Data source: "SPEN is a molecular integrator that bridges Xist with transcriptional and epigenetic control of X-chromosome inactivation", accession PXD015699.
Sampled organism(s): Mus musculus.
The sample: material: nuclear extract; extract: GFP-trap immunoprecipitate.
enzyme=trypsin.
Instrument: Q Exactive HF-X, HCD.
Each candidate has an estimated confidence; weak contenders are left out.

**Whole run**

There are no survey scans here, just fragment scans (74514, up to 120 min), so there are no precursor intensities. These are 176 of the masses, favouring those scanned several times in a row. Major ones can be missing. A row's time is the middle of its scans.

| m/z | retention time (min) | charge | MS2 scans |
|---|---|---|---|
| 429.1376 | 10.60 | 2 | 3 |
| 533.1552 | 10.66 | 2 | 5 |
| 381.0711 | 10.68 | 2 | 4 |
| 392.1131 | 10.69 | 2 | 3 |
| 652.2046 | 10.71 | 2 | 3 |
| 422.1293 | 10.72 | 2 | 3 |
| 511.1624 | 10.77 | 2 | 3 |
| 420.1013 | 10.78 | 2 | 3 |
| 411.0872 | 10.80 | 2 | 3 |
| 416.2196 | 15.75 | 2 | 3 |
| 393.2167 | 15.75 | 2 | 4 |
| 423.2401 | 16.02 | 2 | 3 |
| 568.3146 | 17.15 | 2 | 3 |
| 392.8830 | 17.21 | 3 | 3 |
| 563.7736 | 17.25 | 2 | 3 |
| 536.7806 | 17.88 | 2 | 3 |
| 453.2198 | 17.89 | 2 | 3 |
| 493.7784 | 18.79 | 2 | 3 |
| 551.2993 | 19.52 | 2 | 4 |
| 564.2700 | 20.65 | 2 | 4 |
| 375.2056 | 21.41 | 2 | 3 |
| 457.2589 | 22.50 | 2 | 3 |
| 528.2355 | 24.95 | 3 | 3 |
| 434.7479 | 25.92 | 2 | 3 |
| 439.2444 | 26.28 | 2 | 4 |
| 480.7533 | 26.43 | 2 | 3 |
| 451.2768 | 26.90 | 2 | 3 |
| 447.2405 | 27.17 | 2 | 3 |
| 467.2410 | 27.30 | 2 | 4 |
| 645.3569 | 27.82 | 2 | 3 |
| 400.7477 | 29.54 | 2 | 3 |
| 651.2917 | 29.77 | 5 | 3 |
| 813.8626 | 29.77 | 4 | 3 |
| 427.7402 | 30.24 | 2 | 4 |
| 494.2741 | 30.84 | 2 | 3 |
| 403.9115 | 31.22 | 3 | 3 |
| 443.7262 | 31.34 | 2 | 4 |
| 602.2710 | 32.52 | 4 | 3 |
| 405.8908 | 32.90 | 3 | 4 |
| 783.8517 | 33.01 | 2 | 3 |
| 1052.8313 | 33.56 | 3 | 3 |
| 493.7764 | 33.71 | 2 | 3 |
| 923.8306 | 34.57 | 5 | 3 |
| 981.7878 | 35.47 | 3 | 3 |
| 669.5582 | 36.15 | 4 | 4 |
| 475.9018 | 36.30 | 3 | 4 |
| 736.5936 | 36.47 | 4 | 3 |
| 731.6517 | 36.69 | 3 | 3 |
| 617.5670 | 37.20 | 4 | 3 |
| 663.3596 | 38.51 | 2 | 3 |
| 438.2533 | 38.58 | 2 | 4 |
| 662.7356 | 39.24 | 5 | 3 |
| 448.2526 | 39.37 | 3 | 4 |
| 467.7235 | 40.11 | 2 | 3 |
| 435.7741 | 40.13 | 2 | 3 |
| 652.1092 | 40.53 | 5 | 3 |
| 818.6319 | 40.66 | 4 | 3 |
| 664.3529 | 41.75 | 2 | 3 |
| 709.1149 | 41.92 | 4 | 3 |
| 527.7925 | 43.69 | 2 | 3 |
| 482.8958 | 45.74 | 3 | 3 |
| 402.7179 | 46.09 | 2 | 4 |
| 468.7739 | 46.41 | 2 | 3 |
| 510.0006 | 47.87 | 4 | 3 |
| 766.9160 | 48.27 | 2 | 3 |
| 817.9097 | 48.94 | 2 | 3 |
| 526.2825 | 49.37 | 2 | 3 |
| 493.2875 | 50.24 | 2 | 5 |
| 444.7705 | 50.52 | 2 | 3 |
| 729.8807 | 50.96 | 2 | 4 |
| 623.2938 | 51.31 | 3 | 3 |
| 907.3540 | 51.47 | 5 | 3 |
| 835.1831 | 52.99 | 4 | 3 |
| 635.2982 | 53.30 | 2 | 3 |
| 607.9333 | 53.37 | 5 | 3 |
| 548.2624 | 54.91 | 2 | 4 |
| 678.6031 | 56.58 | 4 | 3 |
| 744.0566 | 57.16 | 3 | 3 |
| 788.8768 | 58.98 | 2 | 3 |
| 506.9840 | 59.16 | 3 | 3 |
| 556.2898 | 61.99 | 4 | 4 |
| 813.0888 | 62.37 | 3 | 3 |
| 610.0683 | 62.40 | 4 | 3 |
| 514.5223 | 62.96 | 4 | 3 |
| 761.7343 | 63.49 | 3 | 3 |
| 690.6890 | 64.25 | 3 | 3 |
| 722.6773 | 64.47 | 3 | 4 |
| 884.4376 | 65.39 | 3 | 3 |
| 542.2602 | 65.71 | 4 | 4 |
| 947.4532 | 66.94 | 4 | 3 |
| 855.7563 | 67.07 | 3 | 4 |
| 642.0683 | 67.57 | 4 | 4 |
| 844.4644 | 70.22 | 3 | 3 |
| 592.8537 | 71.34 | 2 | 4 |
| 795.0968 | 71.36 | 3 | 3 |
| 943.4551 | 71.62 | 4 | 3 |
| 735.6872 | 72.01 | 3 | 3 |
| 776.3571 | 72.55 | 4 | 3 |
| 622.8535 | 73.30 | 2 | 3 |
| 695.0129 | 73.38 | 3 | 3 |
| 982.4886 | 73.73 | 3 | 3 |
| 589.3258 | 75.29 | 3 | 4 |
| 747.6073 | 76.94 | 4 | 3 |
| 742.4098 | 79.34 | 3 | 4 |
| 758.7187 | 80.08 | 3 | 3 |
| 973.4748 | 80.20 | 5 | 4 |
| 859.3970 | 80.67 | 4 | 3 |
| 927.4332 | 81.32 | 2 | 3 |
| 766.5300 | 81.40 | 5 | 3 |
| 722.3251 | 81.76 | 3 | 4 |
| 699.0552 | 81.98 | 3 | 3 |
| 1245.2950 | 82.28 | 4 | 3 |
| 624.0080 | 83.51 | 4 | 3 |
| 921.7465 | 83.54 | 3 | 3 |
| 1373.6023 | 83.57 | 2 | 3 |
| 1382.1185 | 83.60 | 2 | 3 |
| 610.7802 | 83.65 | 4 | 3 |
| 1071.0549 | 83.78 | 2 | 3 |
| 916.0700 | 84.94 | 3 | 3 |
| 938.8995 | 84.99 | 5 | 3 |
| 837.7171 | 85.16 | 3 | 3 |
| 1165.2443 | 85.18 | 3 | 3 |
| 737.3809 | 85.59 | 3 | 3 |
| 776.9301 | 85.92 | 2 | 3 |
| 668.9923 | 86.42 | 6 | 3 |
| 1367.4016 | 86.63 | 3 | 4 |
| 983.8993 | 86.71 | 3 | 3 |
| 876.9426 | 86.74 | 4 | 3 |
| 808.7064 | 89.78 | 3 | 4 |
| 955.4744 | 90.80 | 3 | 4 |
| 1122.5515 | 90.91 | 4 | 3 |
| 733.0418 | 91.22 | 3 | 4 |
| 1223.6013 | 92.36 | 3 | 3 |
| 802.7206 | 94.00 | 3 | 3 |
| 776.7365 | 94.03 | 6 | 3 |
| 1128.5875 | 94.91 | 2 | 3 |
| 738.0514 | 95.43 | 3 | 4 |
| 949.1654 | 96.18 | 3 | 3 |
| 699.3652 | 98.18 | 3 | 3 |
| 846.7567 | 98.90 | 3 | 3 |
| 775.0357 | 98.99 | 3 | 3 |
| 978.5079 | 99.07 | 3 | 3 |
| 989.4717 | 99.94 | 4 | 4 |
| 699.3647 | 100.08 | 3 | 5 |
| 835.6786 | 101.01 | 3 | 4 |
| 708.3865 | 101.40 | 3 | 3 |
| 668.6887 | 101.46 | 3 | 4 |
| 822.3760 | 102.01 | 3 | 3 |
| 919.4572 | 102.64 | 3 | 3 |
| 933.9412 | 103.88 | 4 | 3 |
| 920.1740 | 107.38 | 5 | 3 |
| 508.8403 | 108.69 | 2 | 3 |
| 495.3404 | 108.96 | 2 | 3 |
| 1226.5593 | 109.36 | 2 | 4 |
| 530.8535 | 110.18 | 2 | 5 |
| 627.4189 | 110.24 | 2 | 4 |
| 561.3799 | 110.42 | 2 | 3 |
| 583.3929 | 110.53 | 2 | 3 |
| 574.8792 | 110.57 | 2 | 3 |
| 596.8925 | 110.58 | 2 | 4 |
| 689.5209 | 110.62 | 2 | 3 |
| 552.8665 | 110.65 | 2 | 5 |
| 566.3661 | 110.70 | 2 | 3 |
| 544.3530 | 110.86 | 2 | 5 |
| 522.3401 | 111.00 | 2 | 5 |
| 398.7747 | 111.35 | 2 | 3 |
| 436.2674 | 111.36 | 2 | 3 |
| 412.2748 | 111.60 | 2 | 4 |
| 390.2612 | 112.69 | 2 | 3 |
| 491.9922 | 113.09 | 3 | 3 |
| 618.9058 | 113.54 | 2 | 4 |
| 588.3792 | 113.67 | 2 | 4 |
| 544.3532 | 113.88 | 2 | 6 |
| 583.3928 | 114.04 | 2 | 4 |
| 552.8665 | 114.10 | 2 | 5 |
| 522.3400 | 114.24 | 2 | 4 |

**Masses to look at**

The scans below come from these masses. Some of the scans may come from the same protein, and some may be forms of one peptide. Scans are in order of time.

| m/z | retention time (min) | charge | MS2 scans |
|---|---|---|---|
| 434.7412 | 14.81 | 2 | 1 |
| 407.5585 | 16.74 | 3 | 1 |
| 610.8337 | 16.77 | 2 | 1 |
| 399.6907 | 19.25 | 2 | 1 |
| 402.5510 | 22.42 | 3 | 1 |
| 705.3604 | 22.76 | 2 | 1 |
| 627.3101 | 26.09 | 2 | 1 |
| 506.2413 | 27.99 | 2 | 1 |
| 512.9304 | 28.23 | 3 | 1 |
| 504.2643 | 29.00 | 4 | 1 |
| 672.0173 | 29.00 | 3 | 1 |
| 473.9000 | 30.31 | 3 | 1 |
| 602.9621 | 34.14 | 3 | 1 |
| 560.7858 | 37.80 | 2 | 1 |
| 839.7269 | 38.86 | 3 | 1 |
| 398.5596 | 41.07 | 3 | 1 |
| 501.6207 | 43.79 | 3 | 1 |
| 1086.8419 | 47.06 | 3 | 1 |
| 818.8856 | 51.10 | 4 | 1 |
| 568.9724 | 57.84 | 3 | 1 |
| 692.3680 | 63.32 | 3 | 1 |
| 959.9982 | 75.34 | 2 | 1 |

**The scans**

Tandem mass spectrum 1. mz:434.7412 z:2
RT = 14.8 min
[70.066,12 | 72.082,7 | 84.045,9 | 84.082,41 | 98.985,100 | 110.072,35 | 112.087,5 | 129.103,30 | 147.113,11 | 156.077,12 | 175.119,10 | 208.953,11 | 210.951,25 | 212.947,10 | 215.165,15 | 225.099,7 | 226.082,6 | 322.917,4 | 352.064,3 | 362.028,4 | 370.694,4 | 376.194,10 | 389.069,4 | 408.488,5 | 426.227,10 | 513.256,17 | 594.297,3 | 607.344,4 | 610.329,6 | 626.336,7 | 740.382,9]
Sequences that fit: {"KNIHGGSR": 0.99}
Peak identities: [(84.082, "Imm-K-NH3"), (110.072, "Imm-H"), (513.256, "y5"), (426.227, "p-NH3^2"), (175.119, "y1"), (376.194, "y4"), (740.382, "y7"), (626.336, "y6"), (112.087, "Imm-R-NH3"), (370.694, "y7^2")]

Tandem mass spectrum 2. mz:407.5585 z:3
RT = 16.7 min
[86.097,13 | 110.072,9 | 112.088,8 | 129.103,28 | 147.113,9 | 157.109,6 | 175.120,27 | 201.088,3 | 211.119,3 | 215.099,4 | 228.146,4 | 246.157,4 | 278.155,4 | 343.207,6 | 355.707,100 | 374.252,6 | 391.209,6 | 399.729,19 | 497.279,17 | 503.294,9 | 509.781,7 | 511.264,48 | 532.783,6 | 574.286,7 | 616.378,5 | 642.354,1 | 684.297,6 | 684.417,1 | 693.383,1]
Sequences that fit: {"RAPADGRGPPAR": 0.99}
Peak identities: [(355.707, "y7^2"), (511.264, "b5"), (175.120, "y1"), (497.279, "y5"), (112.088, "Imm-R-NH3"), (391.209, "b8^2"), (157.109, "y1-H2O"), (532.783, "y11^2"), (343.207, "y3"), (228.146, "b2"), (246.157, "y2"), (211.119, "b2-NH3"), (693.383, "y7-NH3")]

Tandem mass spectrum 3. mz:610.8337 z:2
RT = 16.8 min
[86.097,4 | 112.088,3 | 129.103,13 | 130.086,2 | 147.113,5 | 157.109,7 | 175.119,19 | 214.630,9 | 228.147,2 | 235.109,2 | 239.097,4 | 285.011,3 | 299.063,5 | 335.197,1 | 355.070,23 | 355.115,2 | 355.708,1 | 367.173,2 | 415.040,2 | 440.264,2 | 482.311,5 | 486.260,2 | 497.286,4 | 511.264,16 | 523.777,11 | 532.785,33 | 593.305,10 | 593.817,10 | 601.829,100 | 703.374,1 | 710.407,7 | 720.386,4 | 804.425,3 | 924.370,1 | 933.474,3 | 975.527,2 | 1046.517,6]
Same neutral mass as scan 2, in a different charge state and at about the same time. The peaks in common include scan 2's b2, b5, y1, y5, y7^2 and y11^2.
Sequences that fit: {"RAPADGRGPPAR": 0.99}
Peak identities: [(601.829, "p-H2O^2"), (532.785, "y11^2"), (175.119, "y1"), (511.264, "b5"), (523.777, "b11^2"), (710.407, "y7"), (157.109, "y1-H2O"), (497.286, "y5"), (112.088, "Imm-R-NH3"), (440.264, "y4"), (228.147, "b2"), (355.708, "y7^2")]

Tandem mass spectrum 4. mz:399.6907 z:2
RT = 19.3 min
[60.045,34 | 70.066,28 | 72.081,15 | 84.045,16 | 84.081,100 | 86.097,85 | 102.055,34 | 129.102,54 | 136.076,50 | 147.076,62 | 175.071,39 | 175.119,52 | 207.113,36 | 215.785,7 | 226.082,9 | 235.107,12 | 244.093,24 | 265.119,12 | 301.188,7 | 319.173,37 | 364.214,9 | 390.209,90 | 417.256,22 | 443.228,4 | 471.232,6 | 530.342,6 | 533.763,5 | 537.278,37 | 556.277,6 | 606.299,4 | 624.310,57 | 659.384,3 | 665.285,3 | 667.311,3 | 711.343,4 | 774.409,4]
Sequences that fit: {"SSSFASGR": 0.99}
Peak identities: [(390.209, "y4"), (147.076, "a2"), (624.310, "y6"), (175.119, "y1"), (175.071, "b2"), (319.173, "y3"), (537.278, "y5"), (207.113, "SF-CO internal"), (60.045, "a1"), (244.093, "b3-H2O"), (235.107, "SF internal"), (711.343, "y7"), (606.299, "y6-H2O")]

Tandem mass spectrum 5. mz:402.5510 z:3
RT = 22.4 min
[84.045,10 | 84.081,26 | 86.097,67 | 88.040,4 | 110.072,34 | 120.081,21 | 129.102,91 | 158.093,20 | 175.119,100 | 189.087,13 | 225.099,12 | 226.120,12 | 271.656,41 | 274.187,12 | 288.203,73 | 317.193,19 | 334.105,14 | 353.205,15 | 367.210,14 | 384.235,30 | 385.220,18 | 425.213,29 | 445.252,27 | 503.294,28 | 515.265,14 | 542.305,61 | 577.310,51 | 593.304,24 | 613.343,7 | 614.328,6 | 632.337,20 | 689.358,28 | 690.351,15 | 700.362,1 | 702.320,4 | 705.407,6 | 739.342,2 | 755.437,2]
Sequences that fit: {"HSVTPAAPQAAR": 0.99}
Peak identities: [(175.119, "y1"), (542.305, "y5"), (271.656, "y5^2"), (110.072, "Imm-H"), (425.213, "b4"), (445.252, "y4"), (593.304, "b6"), (158.093, "y1-NH3"), (317.193, "y3"), (225.099, "b2"), (84.045, "Imm-Q-NH3"), (613.343, "y6")]

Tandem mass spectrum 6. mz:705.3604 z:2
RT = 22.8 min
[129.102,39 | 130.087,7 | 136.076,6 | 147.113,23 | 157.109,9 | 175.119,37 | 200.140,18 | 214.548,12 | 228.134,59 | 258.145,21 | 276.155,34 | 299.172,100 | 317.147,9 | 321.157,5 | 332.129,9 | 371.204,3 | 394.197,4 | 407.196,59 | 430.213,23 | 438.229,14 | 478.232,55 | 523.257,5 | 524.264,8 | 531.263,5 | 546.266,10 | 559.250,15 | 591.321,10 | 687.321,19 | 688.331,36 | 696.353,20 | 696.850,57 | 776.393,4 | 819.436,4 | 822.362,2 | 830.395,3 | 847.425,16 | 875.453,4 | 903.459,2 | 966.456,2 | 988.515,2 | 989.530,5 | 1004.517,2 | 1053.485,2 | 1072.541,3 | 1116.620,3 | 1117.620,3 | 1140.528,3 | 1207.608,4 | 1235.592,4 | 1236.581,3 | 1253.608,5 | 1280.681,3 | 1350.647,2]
Sequences that fit: {"RLSSSSSAAPQYR": 0.99}
Peak identities: [(696.850, "p-NH3^2"), (175.119, "y1"), (688.331, "b7-NH3"), (696.353, "p-H2O^2"), (847.425, "b9"), (546.266, "y4-NH3"), (157.109, "y1-H2O"), (317.147, "SSAA internal"), (136.076, "Imm-Y"), (321.157, "y2-NH3"), (1253.608, "y12"), (1235.592, "b12"), (1207.608, "a12"), (776.393, "b8"), (819.436, "a9"), (1072.541, "b11"), (1140.528, "y11"), (1236.581, "y12-NH3"), (830.395, "b9-NH3"), (966.456, "y9"), (1053.485, "y10")]

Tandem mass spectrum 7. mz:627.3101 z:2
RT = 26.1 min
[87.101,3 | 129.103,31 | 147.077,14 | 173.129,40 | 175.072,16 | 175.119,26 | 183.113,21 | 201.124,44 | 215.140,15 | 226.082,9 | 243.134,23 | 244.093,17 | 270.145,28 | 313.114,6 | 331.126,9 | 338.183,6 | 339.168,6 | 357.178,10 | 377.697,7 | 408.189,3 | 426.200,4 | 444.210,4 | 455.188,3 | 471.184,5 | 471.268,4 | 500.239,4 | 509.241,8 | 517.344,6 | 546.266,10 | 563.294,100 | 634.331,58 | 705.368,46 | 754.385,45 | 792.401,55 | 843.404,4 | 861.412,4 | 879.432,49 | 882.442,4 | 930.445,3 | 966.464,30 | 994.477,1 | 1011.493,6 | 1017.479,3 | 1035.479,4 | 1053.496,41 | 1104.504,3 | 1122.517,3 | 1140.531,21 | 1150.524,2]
Against scan 6, the neutral mass is about 156.10 Da lighter. The peaks in common include that scan's y1, y9, y10 and y11.
Sequences that fit: {"LSSSSSAAPQYR": 0.99}
Peak identities: [(563.294, "y4"), (634.331, "y5"), (792.401, "y7"), (879.432, "y8"), (705.368, "y6"), (201.124, "b2"), (1053.496, "y10"), (173.129, "a2"), (966.464, "y9"), (270.145, "b3-H2O"), (175.119, "y1"), (1140.531, "y11"), (183.113, "b2-H2O"), (175.072, "SS internal"), (147.077, "SS-CO internal"), (546.266, "y4-NH3"), (357.178, "b4-H2O"), (338.183, "y2"), (1035.479, "y10-H2O"), (444.210, "b5-H2O"), (1122.517, "y11-H2O")]

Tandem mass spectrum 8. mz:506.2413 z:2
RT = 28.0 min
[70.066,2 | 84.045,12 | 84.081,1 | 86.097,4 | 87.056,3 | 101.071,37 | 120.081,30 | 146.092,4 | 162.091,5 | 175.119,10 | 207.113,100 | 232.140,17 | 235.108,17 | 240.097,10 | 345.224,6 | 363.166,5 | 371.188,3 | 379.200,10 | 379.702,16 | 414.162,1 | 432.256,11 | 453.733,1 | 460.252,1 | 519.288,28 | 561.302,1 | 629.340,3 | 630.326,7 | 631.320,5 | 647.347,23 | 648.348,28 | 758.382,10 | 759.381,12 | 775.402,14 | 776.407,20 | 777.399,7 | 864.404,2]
Sequences that fit: {"FSESTVADR": 0.99}
Peak identities: [(207.113, "a2"), (120.081, "Imm-F"), (235.108, "b2"), (84.045, "Imm-E-H2O"), (175.119, "y1"), (630.326, "y6-H2O"), (864.404, "y8"), (460.252, "y4"), (561.302, "y5")]
Likely interfering peptide: SFQQSSLGR (2+, m/z 505.26): y2 232.140, y3 345.224, b3 363.166, y4 432.256, y5 519.288, y6 647.347, y7 775.402

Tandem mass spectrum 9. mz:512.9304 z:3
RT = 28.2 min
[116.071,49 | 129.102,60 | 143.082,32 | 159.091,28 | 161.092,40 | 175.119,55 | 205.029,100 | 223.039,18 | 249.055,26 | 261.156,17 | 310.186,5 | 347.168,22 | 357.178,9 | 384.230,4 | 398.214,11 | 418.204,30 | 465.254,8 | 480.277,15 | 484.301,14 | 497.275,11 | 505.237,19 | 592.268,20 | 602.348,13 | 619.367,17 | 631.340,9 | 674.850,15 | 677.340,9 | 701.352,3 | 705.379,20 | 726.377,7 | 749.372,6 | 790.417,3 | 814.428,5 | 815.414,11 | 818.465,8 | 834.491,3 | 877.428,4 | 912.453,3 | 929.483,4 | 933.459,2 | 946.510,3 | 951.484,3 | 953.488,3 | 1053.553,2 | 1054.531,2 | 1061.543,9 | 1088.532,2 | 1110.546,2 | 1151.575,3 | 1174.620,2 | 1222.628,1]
Sequences that fit: {"STSSIDQLGHLHNK": 0.99}
Peak identities: [(129.102, "y1-H2O"), (161.092, "a2"), (705.379, "y6"), (505.237, "b10-NH3^2"), (261.156, "y2"), (674.850, "y12^2"), (398.214, "y3"), (357.178, "IDQ internal"), (631.340, "y11^2"), (1061.543, "y9"), (465.254, "y8-NH3^2"), (818.465, "y7"), (929.483, "y8-NH3"), (946.510, "y8"), (1174.620, "y10")]

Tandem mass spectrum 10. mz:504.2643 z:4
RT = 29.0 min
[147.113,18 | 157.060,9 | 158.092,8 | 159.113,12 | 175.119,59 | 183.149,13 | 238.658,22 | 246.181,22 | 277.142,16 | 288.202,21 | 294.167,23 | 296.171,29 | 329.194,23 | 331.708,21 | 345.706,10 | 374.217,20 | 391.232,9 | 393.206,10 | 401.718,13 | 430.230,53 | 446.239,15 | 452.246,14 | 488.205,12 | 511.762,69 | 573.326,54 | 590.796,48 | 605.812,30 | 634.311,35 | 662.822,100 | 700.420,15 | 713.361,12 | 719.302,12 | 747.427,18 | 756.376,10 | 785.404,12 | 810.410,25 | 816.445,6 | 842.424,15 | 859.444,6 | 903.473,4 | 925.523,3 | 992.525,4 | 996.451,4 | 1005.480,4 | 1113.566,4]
Sequences that fit: {"HRPLSVGSSAYGPGYRPGR": 0.99}
Peak identities: [(662.822, "y13^2"), (511.762, "y9^2"), (175.119, "y1"), (573.326, "b5-H2O"), (430.230, "y8^2"), (590.796, "y11^2"), (634.311, "y12^2"), (296.171, "b5^2"), (294.167, "b2"), (329.194, "y3"), (374.217, "b7^2"), (747.427, "b7"), (277.142, "b2-NH3"), (842.424, "y8-NH3"), (452.246, "b9-H2O^2"), (401.718, "y7^2"), (785.404, "y7-NH3"), (393.206, "y7-NH3^2"), (756.376, "b15-H2O^2"), (345.706, "b6^2"), (158.092, "y1-NH3"), (859.444, "y8"), (816.445, "b8-H2O"), (1005.480, "y9-NH3"), (992.525, "b10"), (903.473, "b9-H2O")]

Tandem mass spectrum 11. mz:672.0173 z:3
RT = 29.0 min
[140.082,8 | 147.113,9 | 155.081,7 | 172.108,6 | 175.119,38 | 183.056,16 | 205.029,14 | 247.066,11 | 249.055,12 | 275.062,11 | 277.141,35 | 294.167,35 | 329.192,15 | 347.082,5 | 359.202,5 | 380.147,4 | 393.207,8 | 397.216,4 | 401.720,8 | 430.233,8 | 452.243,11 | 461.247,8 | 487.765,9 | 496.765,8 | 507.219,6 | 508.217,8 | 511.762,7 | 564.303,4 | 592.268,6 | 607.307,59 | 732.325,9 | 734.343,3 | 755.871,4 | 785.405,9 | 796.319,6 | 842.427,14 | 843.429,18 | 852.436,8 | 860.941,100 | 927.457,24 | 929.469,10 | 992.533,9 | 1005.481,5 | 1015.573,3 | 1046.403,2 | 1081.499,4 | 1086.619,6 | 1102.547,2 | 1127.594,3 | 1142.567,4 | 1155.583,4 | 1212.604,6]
Same neutral mass as scan 10, in a different charge state and at about the same time. Recurring here: that scan's b2, b10, y1, y3, y7^2, y8^2 and y9^2.
Sequences that fit: {"HRPLSVGSSAYGPGYRPGR": 0.90}
Peak identities: [(860.941, "y17^2"), (175.119, "y1"), (277.141, "b2-NH3"), (294.167, "b2"), (843.429, "b16^2"), (329.192, "y3"), (842.427, "y8-NH3"), (452.243, "b9-H2O^2"), (992.533, "b10"), (487.765, "b10-H2O^2"), (785.405, "y7-NH3"), (430.233, "y8^2"), (461.247, "b9^2"), (496.765, "b10^2"), (401.720, "y7^2"), (393.207, "y7-NH3^2"), (852.436, "y17-NH3^2"), (511.762, "y9^2"), (155.081, "GP internal"), (1212.604, "b12"), (1005.481, "y9-NH3"), (1155.583, "b11"), (755.871, "y15^2"), (1127.594, "a11")]

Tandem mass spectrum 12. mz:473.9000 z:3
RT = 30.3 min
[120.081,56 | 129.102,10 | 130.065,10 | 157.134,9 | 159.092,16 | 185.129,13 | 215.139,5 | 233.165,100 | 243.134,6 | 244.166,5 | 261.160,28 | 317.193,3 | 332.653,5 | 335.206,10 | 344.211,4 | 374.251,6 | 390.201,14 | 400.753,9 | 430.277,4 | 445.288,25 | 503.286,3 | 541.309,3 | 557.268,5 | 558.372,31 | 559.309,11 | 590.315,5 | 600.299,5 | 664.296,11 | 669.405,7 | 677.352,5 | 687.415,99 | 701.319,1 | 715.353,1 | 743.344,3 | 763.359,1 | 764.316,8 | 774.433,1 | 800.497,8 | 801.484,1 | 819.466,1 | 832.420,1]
Sequences that fit: {"ERPSSWSSLDQK": 0.90}
Peak identities: [(159.092, "Imm-W"), (390.201, "y3"), (129.102, "y1-H2O"), (557.268, "b5"), (677.352, "y6"), (590.315, "y5"), (503.286, "y4"), (743.344, "b6"), (715.353, "a6")]

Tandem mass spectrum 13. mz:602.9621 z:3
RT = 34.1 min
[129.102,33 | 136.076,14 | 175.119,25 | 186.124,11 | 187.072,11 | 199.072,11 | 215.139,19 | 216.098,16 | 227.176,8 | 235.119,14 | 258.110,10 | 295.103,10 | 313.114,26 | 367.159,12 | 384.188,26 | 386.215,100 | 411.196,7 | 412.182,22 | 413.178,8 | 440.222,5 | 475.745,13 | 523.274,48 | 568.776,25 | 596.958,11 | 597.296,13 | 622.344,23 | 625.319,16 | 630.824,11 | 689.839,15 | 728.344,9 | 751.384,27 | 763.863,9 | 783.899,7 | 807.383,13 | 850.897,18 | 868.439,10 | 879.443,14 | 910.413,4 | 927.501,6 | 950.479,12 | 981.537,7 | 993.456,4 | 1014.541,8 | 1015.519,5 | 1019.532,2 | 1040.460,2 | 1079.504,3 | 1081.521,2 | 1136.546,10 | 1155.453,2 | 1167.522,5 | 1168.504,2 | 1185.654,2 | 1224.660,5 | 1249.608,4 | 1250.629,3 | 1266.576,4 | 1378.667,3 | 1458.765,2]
Sequences that fit: {"QSNVELGEAQEVHPGGR": 0.99}
Peak identities: [(386.215, "y4"), (523.274, "y5"), (751.384, "y7"), (313.114, "b3-NH3"), (568.776, "y11^2"), (175.119, "y1"), (622.344, "y6"), (412.182, "b4-NH3"), (625.319, "y12^2"), (216.098, "b2"), (689.839, "y13^2"), (879.443, "y8"), (235.119, "HP internal"), (597.296, "p-H2O^3 isotope"), (475.745, "y9^2"), (950.479, "y9"), (199.072, "b2-NH3"), (187.072, "GE internal"), (596.958, "p-H2O^3"), (258.110, "QE internal"), (1136.546, "y11"), (411.196, "b4-H2O"), (440.222, "y8^2"), (1167.522, "b11-H2O"), (1378.667, "y13"), (1168.504, "b11-NH3")]

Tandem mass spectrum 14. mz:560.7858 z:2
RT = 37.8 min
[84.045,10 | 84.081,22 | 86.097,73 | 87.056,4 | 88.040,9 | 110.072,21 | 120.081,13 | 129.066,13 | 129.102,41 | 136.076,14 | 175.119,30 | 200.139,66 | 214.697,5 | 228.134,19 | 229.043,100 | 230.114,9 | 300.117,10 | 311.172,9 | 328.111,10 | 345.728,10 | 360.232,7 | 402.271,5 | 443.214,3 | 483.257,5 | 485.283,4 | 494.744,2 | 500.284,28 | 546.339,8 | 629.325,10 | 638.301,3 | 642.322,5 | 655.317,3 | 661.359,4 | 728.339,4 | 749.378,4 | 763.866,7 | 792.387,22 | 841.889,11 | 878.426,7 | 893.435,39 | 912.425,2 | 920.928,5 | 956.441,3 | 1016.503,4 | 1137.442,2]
Sequences that fit: {"NLTYEPVER": 0.99}
Peak identities: [(86.097, "Imm-L/I"), (200.139, "a2"), (893.435, "y7"), (175.119, "y1"), (500.284, "y4"), (792.387, "y6"), (228.134, "b2"), (136.076, "Imm-Y"), (84.045, "Imm-E-H2O"), (629.325, "y5"), (311.172, "b3-H2O"), (483.257, "y4-NH3"), (87.056, "a1")]

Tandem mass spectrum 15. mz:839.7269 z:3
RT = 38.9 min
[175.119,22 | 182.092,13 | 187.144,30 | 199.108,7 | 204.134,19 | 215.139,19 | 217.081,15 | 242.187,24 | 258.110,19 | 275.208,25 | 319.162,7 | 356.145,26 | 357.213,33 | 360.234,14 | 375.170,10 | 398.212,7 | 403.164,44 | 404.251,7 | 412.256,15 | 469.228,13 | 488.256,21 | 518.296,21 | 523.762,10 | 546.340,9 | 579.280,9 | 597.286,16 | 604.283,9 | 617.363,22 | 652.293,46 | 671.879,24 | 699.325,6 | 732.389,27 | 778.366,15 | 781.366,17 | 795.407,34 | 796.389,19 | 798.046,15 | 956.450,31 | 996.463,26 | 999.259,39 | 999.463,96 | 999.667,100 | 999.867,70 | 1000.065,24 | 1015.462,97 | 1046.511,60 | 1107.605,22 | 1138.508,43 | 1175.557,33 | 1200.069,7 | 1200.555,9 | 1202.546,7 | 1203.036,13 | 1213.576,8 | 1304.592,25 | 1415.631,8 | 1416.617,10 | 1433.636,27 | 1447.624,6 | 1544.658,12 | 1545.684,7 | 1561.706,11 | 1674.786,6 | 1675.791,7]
Sequences that fit: {"IKDMPEELQEEEGQEDVNEKK": 0.99}
Peak identities: [(1015.462, "y17^2"), (1046.511, "y9"), (1138.508, "y19^2"), (357.213, "b3"), (1175.557, "y10"), (732.389, "y6"), (1433.636, "y12"), (356.145, "PEE internal"), (1304.592, "y11"), (275.208, "y2"), (242.187, "b2"), (617.363, "y5"), (488.256, "b4"), (518.296, "y4"), (781.366, "y13^2"), (597.286, "PEELQ internal"), (469.228, "PEEL internal"), (1544.658, "y13-NH3"), (1561.706, "y13"), (375.170, "KDM internal"), (523.762, "y9^2"), (1416.617, "y12-NH3"), (579.280, "y10-H2O^2"), (1415.631, "y12-H2O"), (1213.576, "b10"), (1675.791, "y14 isotope"), (1202.546, "y20^2"), (404.251, "y3"), (1674.786, "y14")]

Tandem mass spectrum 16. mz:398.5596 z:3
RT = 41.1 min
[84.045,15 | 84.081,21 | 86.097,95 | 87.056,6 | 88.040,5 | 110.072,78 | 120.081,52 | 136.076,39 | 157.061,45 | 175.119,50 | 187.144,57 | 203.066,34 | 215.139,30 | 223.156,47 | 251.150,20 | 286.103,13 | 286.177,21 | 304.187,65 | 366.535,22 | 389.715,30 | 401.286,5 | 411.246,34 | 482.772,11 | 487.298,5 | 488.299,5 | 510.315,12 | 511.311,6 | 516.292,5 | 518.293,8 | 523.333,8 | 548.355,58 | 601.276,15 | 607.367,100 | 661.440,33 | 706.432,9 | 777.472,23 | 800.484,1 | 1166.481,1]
Sequences that fit: {"SDTLAVPVHVR": 0.99}
Peak identities: [(607.367, "y5"), (86.097, "Imm-L/I"), (110.072, "Imm-H"), (304.187, "y5^2"), (187.144, "TL-CO internal"), (175.119, "y1"), (411.246, "y3"), (203.066, "b2"), (215.139, "TL internal"), (777.472, "y7"), (286.177, "TLA internal"), (286.103, "b3-H2O"), (510.315, "y4"), (706.432, "y6"), (487.298, "y9-H2O^2"), (88.040, "Imm-D")]

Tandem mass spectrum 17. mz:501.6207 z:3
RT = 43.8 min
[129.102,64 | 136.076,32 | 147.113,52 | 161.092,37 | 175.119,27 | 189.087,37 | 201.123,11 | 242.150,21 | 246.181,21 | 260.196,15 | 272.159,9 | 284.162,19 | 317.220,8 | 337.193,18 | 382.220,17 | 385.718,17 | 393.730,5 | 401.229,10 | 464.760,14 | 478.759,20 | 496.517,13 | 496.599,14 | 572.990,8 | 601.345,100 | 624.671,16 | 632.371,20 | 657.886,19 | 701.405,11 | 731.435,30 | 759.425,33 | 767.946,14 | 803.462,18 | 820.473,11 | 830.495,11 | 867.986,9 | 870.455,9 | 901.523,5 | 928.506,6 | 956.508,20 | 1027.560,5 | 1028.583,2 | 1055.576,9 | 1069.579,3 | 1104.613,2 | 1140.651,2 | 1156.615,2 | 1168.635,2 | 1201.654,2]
Sequences that fit: {"TSLPQRPPPPWVK": 0.99}
Peak identities: [(601.345, "y10^2"), (129.102, "y1-H2O"), (147.113, "y1"), (161.092, "a2"), (189.087, "b2"), (246.181, "y2"), (657.886, "y11^2"), (284.162, "b3-H2O"), (382.220, "PQR internal"), (820.473, "y7"), (701.405, "y12^2"), (401.229, "y10^3")]

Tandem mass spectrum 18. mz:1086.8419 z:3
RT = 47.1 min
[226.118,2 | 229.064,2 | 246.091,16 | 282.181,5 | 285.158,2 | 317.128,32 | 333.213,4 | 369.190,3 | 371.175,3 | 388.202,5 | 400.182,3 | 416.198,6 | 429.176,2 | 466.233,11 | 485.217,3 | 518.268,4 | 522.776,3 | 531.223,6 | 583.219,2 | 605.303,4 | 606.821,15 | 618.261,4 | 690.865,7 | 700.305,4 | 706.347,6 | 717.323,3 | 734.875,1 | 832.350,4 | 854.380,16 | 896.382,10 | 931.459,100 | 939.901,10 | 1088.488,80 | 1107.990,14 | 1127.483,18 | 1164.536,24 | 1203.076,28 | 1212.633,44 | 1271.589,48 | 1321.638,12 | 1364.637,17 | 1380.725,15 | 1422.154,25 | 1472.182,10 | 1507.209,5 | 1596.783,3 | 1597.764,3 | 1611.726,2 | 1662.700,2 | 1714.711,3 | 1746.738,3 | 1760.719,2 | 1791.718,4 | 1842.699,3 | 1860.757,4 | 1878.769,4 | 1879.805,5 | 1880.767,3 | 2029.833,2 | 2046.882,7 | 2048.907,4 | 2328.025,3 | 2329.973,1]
Sequences that fit: {"MNAVDSVHSADSRYEESPAPALPQTSGASQR": 0.99}
Peak identities: [(931.459, "y9"), (1271.589, "y24^2"), (1212.633, "y12"), (317.128, "b3"), (1203.076, "y23^2"), (1422.154, "y27^2"), (1164.536, "b22^2"), (1127.483, "b11"), (1364.637, "y26^2"), (246.091, "b2"), (854.380, "b8"), (606.821, "y12^2"), (1380.725, "y14"), (1107.990, "b21^2"), (466.233, "y9^2"), (939.901, "b17^2"), (896.382, "b16^2"), (2046.882, "b19"), (690.865, "y14^2"), (706.347, "y7"), (531.223, "b5"), (416.198, "b4"), (282.181, "PAL internal"), (1507.209, "y29^2"), (388.202, "a4"), (618.261, "b6"), (605.303, "y6"), (700.305, "b7-NH3"), (1878.769, "b17"), (1860.757, "b17-H2O"), (518.268, "y5"), (1596.783, "y16"), (717.323, "b7"), (522.776, "y10^2"), (400.182, "NAVD internal"), (2029.833, "b19-NH3"), (229.064, "b2-NH3"), (285.158, "NAV internal"), (1662.700, "b15"), (226.118, "PQ internal")]

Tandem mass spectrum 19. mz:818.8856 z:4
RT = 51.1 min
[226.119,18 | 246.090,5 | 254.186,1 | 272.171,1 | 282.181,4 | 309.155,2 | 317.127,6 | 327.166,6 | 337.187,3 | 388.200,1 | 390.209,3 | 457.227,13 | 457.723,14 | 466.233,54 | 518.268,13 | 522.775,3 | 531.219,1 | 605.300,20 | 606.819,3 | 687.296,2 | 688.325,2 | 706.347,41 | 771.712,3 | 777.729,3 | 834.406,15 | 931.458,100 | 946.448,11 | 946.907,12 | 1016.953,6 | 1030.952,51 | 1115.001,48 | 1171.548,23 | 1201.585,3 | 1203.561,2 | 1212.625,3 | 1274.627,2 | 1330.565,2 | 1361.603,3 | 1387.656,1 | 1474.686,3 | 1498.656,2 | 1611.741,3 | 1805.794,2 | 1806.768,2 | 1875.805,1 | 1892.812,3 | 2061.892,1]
Sequences that fit: no reliable match

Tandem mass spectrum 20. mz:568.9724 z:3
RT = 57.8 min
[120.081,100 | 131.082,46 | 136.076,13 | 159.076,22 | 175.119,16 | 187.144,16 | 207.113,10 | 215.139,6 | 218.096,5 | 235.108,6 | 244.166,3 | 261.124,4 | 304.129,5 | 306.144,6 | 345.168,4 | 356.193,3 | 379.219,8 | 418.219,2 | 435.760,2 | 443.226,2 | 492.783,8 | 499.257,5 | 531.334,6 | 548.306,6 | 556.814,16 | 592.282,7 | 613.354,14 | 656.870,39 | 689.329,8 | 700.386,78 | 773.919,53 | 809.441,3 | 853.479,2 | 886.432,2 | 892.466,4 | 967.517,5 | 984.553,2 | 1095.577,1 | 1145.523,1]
Sequences that fit: {"SAFSSLQNIPESLRR": 0.99}
Peak identities: [(120.081, "Imm-F"), (700.386, "y12^2"), (773.919, "y13^2"), (131.082, "a2"), (656.870, "y11^2"), (159.076, "b2"), (556.814, "y9^2"), (175.119, "y1"), (613.354, "y10^2"), (207.113, "FS-CO internal"), (379.219, "y6^2"), (492.783, "y8^2"), (306.144, "b3"), (531.334, "y4"), (235.108, "FS internal"), (356.193, "LQN internal"), (809.441, "y14^2"), (443.226, "SLQN internal"), (435.760, "y7^2"), (984.553, "y8")]

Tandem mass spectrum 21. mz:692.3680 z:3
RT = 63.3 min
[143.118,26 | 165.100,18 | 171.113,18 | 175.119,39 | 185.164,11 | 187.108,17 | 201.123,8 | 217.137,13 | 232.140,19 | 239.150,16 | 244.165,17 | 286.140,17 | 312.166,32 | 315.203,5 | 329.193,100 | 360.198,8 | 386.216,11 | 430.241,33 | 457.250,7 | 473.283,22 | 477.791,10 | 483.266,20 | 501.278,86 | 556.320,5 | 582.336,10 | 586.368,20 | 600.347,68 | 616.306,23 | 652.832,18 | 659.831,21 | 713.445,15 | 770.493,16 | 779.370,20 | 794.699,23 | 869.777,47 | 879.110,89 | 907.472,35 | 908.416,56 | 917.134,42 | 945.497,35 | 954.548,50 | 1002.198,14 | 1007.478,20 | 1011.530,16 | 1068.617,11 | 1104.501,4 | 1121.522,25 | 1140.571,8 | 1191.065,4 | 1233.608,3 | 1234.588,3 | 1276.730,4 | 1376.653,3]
Sequences that fit: {"RGVSSEYEVNPSALLLQGR": 0.99}
Peak identities: [(908.416, "b8"), (175.119, "y1"), (1121.522, "b10"), (616.306, "b6"), (473.283, "y4"), (1007.478, "b9"), (586.368, "y5"), (779.370, "b7"), (232.140, "y2"), (770.493, "y7"), (1068.617, "y10"), (477.791, "y9^2"), (360.198, "y3"), (1104.501, "b10-NH3"), (1376.653, "b13")]

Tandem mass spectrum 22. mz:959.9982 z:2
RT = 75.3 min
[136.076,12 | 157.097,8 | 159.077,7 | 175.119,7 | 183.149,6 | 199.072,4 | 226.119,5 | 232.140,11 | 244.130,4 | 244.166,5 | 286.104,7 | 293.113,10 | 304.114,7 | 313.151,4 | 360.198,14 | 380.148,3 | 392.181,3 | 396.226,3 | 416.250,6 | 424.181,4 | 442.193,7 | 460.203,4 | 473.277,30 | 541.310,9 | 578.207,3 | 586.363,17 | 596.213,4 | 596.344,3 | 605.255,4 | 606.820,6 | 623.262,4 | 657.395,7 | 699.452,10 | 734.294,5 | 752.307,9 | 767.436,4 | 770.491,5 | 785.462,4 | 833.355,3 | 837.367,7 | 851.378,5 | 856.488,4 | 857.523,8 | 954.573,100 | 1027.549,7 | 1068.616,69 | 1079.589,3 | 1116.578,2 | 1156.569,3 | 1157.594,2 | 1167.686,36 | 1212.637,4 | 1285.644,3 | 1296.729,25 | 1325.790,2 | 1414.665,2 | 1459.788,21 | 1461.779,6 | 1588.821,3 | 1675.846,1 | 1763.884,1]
Relative to scan 21, the neutral mass is about 156.10 Da lighter. Shared peaks include that scan's y1, y2, y3, y4, y5, y7 and y10. Moved by the same mass: that scan's b6 to 460.203 (b5 here), b7 to 623.262 (b6 here), b8 to 752.307 (b7 here), b9 to 851.378 (b8 here).
Sequences that fit: {"GVSSEYEVNPSALLLQGR": 0.99}
Peak identities: [(954.573, "y9"), (1068.616, "y10"), (1167.686, "y11"), (473.277, "y4"), (1296.729, "y12"), (1459.788, "y13"), (586.363, "y5"), (360.198, "y3"), (136.076, "Imm-Y"), (232.140, "y2"), (293.113, "EY internal"), (699.452, "y6"), (752.307, "b7"), (157.097, "b2"), (857.523, "y8"), (286.104, "SSE-H2O internal"), (175.119, "y1"), (304.114, "SSE internal"), (442.193, "b5-H2O"), (159.077, "SA internal"), (770.491, "y7"), (734.294, "b7-H2O"), (226.119, "b3-H2O"), (851.378, "b8"), (623.262, "b6"), (460.203, "b5"), (244.130, "b3"), (313.151, "b4-H2O"), (605.255, "b6-H2O"), (1588.821, "y14"), (392.181, "YEV internal"), (380.148, "SEY internal"), (1675.846, "y15")]

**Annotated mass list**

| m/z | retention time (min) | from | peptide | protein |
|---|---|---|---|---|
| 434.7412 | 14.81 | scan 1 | KNIHGGSR | Shroom3 |
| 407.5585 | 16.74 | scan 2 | RAPADGRGPPAR | Shroom3 |
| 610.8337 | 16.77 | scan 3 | RAPADGRGPPAR | Shroom3 |
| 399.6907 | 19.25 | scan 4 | SSSFASGR | Shroom3 |
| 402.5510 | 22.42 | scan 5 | HSVTPAAPQAAR | Shroom3 |
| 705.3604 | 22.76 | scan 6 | RLSSSSSAAPQYR | Shroom3 |
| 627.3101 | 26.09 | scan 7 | LSSSSSAAPQYR | Shroom3 |
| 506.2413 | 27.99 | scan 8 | FSESTVADR | Shroom3 |
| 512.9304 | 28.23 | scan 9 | STSSIDQLGHLHNK | Shroom3 |
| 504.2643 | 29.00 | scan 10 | HRPLSVGSSAYGPGYRPGR | Shroom3 |
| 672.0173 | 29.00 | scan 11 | HRPLSVGSSAYGPGYRPGR | Shroom3 |
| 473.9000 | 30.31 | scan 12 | ERPSSWSSLDQK | Shroom3 |
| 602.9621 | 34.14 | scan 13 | QSNVELGEAQEVHPGGR | Shroom3 |
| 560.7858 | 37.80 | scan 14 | NLTYEPVER | Shroom3 |
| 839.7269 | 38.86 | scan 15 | IKDMPEELQEEEGQEDVNEKK | Shroom3 |
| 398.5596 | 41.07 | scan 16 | SDTLAVPVHVR | Shroom3 |
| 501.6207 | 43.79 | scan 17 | TSLPQRPPPPWVK | Shroom3 |
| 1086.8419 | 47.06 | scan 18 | MNAVDSVHSADSRYEESPAPALPQTSGASQR | Shroom3 |
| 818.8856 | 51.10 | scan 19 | unlabelled | - |
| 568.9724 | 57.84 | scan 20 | SAFSSLQNIPESLRR | Shroom3 |
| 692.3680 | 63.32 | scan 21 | RGVSSEYEVNPSALLLQGR | Shroom3 |
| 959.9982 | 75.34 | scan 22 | GVSSEYEVNPSALLLQGR | Shroom3 |

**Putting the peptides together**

- Scans 1, 2, 3, 4, 5, 6, 7, 8, 9, 10, 11, 12, 13, 14, 15, 16, 17, 18, 20, 21 and 22: 19 peptides of Protein Shroom3 (Shroom3, Q9QXN0). These scans cover residues 242-255, 315-333, 399-410, 587-594, 659-690, 722-765, 786-804, 861-872, 986-997, 1043-1051, 1160-1167, 1227-1237, 1414-1426, 1629-1637 and 1753-1773 of its 1986 residues.